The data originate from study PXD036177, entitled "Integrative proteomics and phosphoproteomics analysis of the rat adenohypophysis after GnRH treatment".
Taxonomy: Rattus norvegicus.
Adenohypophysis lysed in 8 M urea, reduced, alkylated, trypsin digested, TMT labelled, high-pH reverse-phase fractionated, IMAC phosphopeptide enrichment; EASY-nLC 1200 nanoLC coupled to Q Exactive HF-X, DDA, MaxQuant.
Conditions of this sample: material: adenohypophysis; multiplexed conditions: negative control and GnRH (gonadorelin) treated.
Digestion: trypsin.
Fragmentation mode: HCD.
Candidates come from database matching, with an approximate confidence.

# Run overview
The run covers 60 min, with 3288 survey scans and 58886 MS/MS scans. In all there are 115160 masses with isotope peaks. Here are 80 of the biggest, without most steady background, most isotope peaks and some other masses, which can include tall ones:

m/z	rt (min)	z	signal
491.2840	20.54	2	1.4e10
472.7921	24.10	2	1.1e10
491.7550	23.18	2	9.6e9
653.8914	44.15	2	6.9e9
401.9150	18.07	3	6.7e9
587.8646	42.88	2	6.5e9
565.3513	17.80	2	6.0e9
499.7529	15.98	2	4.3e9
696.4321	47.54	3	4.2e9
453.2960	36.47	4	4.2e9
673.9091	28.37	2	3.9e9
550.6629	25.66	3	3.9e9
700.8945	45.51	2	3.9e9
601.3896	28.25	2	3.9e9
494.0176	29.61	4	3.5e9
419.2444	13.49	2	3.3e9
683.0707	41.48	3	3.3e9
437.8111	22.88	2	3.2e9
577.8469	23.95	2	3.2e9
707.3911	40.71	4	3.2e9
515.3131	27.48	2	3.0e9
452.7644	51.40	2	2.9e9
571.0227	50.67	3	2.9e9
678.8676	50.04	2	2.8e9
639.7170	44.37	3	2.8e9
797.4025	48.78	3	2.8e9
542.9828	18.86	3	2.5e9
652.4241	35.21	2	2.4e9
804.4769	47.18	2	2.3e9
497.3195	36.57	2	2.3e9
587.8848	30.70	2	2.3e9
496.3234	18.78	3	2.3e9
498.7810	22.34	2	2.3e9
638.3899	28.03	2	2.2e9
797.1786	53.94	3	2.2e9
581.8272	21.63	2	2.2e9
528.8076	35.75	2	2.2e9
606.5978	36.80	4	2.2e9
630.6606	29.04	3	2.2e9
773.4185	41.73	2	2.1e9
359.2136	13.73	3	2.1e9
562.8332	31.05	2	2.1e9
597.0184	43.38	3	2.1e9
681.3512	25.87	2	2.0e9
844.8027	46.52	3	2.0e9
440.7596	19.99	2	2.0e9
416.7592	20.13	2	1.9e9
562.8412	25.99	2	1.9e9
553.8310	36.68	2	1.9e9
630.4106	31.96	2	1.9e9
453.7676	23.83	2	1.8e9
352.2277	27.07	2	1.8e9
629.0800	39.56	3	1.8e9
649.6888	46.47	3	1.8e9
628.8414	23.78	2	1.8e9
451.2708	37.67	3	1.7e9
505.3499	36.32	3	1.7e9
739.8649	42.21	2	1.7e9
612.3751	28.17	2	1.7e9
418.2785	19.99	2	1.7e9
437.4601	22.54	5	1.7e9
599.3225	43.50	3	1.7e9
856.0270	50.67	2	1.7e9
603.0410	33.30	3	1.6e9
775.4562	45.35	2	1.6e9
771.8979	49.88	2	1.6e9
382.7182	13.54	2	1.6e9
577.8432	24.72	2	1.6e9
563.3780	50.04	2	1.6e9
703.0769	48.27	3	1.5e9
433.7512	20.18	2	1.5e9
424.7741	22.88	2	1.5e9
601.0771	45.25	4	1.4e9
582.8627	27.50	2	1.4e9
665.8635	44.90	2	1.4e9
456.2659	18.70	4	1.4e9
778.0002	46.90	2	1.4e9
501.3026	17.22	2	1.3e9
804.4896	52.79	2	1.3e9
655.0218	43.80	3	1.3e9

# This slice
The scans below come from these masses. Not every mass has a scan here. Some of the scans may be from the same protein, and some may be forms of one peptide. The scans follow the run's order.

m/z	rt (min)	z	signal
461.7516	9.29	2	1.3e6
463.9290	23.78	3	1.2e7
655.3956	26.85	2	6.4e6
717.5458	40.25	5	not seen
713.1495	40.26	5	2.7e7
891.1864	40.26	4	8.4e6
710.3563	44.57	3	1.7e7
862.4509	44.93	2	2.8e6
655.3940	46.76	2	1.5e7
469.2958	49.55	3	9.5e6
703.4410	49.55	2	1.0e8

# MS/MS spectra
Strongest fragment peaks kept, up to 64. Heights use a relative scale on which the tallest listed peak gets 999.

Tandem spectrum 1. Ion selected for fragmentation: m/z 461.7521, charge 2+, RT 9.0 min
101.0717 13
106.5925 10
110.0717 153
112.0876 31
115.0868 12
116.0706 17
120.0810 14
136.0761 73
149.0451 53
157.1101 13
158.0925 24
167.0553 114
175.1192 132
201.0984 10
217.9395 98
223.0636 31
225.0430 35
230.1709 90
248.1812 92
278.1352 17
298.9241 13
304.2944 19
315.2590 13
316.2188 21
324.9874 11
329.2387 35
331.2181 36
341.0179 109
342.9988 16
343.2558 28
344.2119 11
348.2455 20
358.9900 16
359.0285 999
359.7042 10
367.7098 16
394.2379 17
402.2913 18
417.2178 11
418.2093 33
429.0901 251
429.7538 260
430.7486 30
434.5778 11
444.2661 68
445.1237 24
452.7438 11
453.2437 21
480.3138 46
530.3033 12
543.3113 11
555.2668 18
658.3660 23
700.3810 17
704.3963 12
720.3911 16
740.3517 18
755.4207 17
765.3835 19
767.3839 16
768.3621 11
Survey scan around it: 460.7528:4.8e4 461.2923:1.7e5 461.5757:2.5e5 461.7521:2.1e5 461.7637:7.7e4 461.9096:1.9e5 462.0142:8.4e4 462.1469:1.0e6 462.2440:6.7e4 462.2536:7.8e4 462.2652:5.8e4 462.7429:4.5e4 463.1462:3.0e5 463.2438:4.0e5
Assigned peaks: none
Proposed sequence: no confident match

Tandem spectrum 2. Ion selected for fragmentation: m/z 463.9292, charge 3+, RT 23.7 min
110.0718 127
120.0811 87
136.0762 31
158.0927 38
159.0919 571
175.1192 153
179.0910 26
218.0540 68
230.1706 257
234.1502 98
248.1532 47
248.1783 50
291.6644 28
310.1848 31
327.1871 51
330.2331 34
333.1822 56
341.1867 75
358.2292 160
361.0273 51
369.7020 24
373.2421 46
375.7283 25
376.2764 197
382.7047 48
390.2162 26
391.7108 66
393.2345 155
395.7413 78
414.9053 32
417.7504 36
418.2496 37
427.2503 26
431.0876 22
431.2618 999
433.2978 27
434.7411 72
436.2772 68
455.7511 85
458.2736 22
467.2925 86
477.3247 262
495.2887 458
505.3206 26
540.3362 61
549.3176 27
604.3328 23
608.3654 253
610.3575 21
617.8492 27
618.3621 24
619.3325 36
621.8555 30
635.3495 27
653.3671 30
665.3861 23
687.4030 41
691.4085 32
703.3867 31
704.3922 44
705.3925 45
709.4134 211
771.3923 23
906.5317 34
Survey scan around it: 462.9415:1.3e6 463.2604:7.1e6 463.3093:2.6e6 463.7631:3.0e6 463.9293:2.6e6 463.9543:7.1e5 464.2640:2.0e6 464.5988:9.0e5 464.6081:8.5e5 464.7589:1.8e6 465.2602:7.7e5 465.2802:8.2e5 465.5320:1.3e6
Assigned peaks: 376.2764: y1, 477.3247: y2, 608.3654: y3, 709.4134: y4, 358.2292: b1, 495.2887: b2, 341.1867: b3^2, 391.7108: b4^2, 691.4085: y4-H2O, 382.7047: b4-H2O^2, 330.2331: a1, 467.2925: a2, 653.3671: a3, 110.0718: imm H, 159.0919: imm W, 230.1706: cleaved tag
Proposed sequence: [+229.1629]-QHWTMTK[+229.1629]
Match probability: 99%
Also possible: none

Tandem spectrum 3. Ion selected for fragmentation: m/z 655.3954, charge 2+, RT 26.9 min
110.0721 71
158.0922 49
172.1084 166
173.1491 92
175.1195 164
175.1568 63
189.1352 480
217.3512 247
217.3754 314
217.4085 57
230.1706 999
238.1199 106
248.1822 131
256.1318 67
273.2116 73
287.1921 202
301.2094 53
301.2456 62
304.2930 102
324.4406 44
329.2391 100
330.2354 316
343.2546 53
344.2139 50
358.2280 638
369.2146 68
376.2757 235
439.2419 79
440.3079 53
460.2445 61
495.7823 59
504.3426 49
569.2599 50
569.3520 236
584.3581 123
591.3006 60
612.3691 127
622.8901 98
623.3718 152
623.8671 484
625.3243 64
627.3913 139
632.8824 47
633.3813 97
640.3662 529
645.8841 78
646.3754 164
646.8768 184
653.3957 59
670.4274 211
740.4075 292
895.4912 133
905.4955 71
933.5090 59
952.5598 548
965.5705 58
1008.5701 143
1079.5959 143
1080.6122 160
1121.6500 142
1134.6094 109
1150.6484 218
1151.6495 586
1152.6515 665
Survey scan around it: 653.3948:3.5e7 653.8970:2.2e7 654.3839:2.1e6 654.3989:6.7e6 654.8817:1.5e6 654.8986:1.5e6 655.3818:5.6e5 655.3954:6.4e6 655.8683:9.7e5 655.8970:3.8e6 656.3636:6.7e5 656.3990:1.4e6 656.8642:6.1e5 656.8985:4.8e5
Assigned peaks: none
Proposed sequence: no peptide assigned

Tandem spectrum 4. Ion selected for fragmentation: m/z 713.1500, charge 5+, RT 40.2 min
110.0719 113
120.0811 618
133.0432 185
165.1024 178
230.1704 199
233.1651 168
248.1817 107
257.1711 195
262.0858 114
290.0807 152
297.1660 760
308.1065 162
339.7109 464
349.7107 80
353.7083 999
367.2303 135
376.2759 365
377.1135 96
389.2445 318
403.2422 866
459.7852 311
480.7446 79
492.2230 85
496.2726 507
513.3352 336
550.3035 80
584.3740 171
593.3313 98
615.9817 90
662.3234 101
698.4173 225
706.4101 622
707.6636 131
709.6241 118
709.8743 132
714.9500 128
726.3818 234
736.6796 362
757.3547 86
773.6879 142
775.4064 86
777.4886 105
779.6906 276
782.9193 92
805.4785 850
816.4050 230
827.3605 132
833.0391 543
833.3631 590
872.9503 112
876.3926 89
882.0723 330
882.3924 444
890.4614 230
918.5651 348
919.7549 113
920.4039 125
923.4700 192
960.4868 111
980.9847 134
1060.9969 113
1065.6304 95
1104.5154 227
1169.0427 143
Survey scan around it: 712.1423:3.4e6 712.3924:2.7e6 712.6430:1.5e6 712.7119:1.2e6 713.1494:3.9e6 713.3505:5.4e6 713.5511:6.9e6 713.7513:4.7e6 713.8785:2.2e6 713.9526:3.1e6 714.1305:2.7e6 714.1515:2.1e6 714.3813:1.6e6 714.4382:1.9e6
Assigned peaks: 376.2759: y1, 513.3352: y2, 257.1711: y2^2, 584.3740: y3, 698.4173: y4, 349.7107: y4^2, 550.3035: y7^2, 816.4050: y11^2, 872.9503: y12^2, 923.4700: y13^2, 615.9817: y13^3, 980.9847: y14^2, 1060.9969: y15^2, 707.6636: y15^3, 1104.5154: y16^2, 736.6796: y16^3, 1169.0427: y17^2, 779.6906: y17^3, 833.0391: y18^3, 919.7549: y20^3, 367.2303: b1, 496.2726: b2, 593.3313: b3, 297.1660: b3^2, 706.4101: b4, 353.7083: b4^2, 805.4785: b5, 403.2422: b5^2, 918.5651: b6, 459.7852: b6^2, 1065.6304: b7, 777.4886: a5, 262.0858: int. TC[+57.0215], 290.0807: int. C[+57.0215]E, 308.1065: int. FC[+57.0215], 377.1135: int. C[+57.0215]ES, 110.0719: imm H, 120.0811: imm F, 133.0432: imm C(cam), 230.1704: cleaved tag
Proposed sequence: [+229.1629]-HEPLVLFC[+57.0215]ESC[+57.0215]DTLTC[+57.0215]RDC[+57.0215]QLNAHK[+229.1629]
Match probability: 99%
Also possible: none

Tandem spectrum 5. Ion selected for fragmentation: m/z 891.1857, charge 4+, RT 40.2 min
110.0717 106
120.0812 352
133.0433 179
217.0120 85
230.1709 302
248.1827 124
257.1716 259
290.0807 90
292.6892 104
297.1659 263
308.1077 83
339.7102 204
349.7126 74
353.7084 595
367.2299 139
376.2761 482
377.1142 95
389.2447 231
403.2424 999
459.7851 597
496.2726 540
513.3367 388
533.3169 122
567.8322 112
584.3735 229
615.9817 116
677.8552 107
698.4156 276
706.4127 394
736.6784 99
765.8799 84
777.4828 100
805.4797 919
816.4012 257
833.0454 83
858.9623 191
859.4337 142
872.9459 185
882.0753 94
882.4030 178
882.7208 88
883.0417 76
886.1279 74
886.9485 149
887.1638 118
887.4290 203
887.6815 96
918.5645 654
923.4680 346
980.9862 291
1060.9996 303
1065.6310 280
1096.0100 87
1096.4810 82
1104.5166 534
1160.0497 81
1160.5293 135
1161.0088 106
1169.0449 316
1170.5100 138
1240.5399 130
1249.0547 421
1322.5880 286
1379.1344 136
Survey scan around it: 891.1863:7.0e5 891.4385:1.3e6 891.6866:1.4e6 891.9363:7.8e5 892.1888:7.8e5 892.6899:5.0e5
Same neutral mass as scan 4, in a different charge state and at about the same time. Recurring here: that scan's y12^2, y13^2, y13^3, y14^2, y15^2, y16^2, y16^3 and y17^2.
Assigned peaks: 376.2761: y1, 513.3367: y2, 257.1716: y2^2, 584.3735: y3, 292.6892: y3^2, 698.4156: y4, 349.7126: y4^2, 765.8799: y10^2, 816.4012: y11^2, 872.9459: y12^2, 923.4680: y13^2, 615.9817: y13^3, 980.9862: y14^2, 1060.9996: y15^2, 1104.5166: y16^2, 736.6784: y16^3, 1169.0449: y17^2, 1249.0547: y18^2, 1322.5880: y19^2, 1379.1344: y20^2, 367.2299: b1, 496.2726: b2, 297.1659: b3^2, 706.4127: b4, 353.7084: b4^2, 805.4797: b5, 403.2424: b5^2, 918.5645: b6, 459.7851: b6^2, 1065.6310: b7, 533.3169: b7^2, 677.8552: b9^2, 1096.0100: y16-NH3^2, 1160.5293: y17-NH3^2, 1240.5399: y18-NH3^2, 777.4828: a5, 290.0807: int. C[+57.0215]E, 308.1077: int. FC[+57.0215], 377.1142: int. C[+57.0215]ES, 110.0717: imm H, 120.0812: imm F, 133.0433: imm C(cam), 230.1709: cleaved tag
Proposed sequence: [+229.1629]-HEPLVLFC[+57.0215]ESC[+57.0215]DTLTC[+57.0215]RDC[+57.0215]QLNAHK[+229.1629]
Match probability: 99%
Also possible: none

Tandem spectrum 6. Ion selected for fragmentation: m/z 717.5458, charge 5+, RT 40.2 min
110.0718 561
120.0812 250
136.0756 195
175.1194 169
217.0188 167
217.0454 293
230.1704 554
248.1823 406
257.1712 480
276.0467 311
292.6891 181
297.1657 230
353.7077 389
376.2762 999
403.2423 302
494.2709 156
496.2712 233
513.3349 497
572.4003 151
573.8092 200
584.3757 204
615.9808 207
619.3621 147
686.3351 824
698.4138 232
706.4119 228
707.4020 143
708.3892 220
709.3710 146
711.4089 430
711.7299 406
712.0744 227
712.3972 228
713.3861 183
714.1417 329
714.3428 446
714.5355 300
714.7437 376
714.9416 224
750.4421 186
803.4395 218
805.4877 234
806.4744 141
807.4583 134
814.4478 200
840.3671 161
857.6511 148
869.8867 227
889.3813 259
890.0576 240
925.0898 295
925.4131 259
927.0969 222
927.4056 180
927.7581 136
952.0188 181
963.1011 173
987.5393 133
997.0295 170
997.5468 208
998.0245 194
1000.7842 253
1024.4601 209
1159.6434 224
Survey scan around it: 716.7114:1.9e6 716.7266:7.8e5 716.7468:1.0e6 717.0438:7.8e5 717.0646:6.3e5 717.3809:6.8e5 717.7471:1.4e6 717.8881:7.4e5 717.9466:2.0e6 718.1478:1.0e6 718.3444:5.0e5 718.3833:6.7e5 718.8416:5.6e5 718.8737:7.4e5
Relative to scan 5, the neutral mass is about 21.98 Da heavier. The peaks in common include scan 5's b5^2, y1, y2, y2^2, y3, y3^2, y4 and y13^3.
Assigned peaks: 376.2762: y1, 513.3349: y2, 257.1712: y2^2, 584.3757: y3, 292.6891: y3^2, 698.4138: y4, 615.9808: y13^3, 840.3671: y18^3, 889.3813: y19^3, 496.2712: b2, 297.1657: b3^2, 706.4119: b4, 353.7077: b4^2, 805.4877: b5, 403.2423: b5^2, 869.8867: b12^2, 1000.7842: b22^3, 1024.4601: b23^3, 714.1417: p-NH3^5, 110.0718: imm H, 120.0812: imm F, 230.1704: cleaved tag, 714.3428: p-NH3^5+i
Proposed sequence: [+229.1629]-HEPLVLFC[+57.0215]ESC[+57.0215]DTLTC[+57.0215]RDC[+57.0215]QLNAHK[+229.1629], carrying a sodium ion in place of a proton (+21.982 Da) at an undetermined site
Match probability: 90%
Also possible: none

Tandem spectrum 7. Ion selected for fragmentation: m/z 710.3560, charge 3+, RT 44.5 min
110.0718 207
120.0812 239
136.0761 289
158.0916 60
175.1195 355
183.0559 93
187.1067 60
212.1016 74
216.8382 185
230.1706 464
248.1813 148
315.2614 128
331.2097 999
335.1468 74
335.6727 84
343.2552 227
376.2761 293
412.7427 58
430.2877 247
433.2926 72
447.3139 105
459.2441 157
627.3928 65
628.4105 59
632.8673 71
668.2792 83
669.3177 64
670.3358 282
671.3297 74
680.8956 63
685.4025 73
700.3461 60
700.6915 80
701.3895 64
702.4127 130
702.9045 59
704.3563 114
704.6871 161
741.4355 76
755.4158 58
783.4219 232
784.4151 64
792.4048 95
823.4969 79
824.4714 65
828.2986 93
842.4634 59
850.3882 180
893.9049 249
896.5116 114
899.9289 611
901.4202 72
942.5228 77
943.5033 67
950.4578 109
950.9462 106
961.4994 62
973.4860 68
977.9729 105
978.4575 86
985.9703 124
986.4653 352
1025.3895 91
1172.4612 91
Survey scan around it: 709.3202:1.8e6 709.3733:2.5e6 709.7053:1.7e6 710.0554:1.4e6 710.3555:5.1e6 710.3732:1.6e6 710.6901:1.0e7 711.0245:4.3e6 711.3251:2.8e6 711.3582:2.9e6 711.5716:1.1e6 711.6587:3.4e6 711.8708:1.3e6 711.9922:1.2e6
Assigned peaks: 175.1195: y1, 331.2097: y3, 792.4048: y7, 850.3882: y15^2, 893.9049: y16^2, 343.2552: b1, 430.2877: b2, 158.0916: y1-NH3, 943.5033: b7-H2O, 315.2614: a1, 704.3563: p-H2O^3, 704.6871: p-NH3^3, 120.0812: imm F, 136.0761: imm Y, 230.1706: cleaved tag
Proposed sequence: [+229.1629]-LSPPYSSPQEFAQDVGR plus a sodium ion in place of a proton (+21.982 Da), site not determined
Match probability: 40%
Also possible: none

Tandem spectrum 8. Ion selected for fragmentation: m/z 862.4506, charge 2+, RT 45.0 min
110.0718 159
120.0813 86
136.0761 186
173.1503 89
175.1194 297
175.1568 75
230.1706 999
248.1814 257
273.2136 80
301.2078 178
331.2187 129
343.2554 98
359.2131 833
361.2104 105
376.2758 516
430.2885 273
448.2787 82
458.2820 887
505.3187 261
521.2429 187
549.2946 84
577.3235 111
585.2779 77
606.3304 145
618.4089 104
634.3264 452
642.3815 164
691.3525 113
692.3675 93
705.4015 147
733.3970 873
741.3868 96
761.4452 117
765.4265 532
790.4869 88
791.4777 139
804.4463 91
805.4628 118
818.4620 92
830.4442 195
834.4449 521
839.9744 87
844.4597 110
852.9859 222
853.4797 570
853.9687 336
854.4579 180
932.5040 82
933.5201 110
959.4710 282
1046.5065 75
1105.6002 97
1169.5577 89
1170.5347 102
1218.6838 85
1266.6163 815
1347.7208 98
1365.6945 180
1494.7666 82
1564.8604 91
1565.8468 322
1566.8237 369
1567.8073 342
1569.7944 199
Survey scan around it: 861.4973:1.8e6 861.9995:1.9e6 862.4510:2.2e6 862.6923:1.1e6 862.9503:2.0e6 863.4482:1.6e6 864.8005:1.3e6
Assigned peaks: 175.1194: y1, 765.4265: y6, 1169.5577: y10, 1266.6163: y11, 1365.6945: y12, 359.2131: b1, 458.2820: b2, 959.4710: b7, 1046.5065: b8, 331.2187: a1, 430.2885: a2, 136.0761: imm Y, 230.1706: cleaved tag
Proposed sequence: [+229.1629]-EVPSMADSLYNIR
Match probability: 99%
Also possible: none

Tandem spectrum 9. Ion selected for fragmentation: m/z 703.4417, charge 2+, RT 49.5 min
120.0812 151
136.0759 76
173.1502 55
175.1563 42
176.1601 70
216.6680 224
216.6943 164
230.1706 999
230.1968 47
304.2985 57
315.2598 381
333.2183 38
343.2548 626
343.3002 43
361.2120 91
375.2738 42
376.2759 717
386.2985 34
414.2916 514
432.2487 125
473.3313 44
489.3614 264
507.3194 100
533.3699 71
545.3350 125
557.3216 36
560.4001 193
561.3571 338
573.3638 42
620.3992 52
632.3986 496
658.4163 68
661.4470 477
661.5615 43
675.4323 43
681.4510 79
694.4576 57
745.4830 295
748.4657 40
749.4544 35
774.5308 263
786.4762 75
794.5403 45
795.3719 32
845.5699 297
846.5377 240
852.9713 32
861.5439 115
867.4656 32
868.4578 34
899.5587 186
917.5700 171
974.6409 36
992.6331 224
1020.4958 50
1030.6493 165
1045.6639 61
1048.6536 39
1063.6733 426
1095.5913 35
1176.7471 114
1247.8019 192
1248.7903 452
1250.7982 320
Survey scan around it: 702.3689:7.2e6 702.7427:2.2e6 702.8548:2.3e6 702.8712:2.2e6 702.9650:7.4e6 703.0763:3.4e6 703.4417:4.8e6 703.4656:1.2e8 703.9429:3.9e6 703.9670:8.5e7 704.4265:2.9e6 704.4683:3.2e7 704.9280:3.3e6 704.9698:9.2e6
Assigned peaks: 376.2759: y1, 507.3194: y2, 620.3992: y3, 748.4657: y4, 861.5439: y5, 974.6409: y6, 1045.6639: y7, 361.2120: b1, 432.2487: b2, 545.3350: b3, 658.4163: b4, 786.4762: b5, 899.5587: b6, 333.2183: a1, 230.1706: cleaved tag
Proposed sequence: [+229.1629]-MAILQIMK[+229.1629]
Match probability: 99%
Also possible: none

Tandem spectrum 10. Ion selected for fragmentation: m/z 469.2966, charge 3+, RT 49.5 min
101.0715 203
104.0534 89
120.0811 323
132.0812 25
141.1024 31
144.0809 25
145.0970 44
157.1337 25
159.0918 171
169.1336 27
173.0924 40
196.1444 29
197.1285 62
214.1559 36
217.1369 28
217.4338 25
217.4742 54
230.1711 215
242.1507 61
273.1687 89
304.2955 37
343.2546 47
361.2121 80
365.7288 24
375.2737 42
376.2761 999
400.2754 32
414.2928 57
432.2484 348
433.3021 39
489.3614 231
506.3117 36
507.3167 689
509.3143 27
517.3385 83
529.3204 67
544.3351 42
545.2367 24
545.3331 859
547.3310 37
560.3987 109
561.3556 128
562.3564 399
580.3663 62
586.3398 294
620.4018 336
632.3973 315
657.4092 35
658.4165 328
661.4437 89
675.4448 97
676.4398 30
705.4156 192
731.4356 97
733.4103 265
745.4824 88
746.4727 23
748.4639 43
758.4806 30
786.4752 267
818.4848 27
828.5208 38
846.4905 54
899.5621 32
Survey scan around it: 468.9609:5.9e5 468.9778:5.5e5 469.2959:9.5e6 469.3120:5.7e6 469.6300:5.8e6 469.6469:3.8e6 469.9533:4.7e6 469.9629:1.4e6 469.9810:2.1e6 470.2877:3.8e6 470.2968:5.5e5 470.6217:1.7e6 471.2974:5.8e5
The same neutral mass as scan 9, at another charge and at about the same time. Recurring here: scan 9's b3, b4, b5, b6, y1, y2, y3 and y4.
Assigned peaks: 376.2761: y1, 507.3167: y2, 620.4018: y3, 748.4639: y4, 361.2121: b1, 432.2484: b2, 545.3331: b3, 658.4165: b4, 786.4752: b5, 899.5621: b6, 731.4356: y4-NH3, 517.3385: a3, 758.4806: a5, 214.1559: int. LQ-CO, 242.1507: int. LQ, 101.0715: imm Q, 104.0534: imm M, 230.1711: cleaved tag
Proposed sequence: [+229.1629]-MAILQIMK[+229.1629]
Match probability: 99%
Also possible: none
Further peaks fit a co-eluting peptide: [+229.1629]-GLEGFLWK[+229.1629], 3+, precursor 469.95. Ions: 400.2754: b2, 529.3204: b3, 562.3564: y2, 586.3398: b4, 675.4448: y3, 733.4103: b5, 846.4905: b6

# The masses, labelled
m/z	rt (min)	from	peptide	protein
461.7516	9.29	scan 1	not assigned	-
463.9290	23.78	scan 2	[+229.1629]-QHWTMTK[+229.1629]	Trim28
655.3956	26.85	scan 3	not assigned	-
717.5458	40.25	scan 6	[+229.1629]-HEPLVLFC[+57.0215]ESC[+57.0215]DTLTC[+57.0215]RDC[+57.0215]QLNAHK[+229.1629] and a sodium ion in place of a proton (+21.982 Da), position not fixed by the fragments	Trim28
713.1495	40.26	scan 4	[+229.1629]-HEPLVLFC[+57.0215]ESC[+57.0215]DTLTC[+57.0215]RDC[+57.0215]QLNAHK[+229.1629]	Trim28
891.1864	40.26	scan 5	[+229.1629]-HEPLVLFC[+57.0215]ESC[+57.0215]DTLTC[+57.0215]RDC[+57.0215]QLNAHK[+229.1629]	Trim28
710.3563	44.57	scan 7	[+229.1629]-LSPPYSSPQEFAQDVGR + a sodium ion in place of a proton (+21.982 Da) (site open) (only a guess)	Trim28, if the peptide is right
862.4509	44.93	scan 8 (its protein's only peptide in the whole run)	[+229.1629]-EVPSMADSLYNIR	Camsap1 (rests on one peptide)
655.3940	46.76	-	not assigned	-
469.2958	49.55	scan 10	[+229.1629]-MAILQIMK[+229.1629]	Trim28
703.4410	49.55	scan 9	[+229.1629]-MAILQIMK[+229.1629]	Trim28

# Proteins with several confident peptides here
- Scans 2, 4, 5, 6, 9 and 10: 3 peptides of Transcription intermediary factor 1-beta (Trim28, O08629). These scans cover residues 216-240, 299-306 and 333-339 of its 835 residues. Scan 7 may belong here too.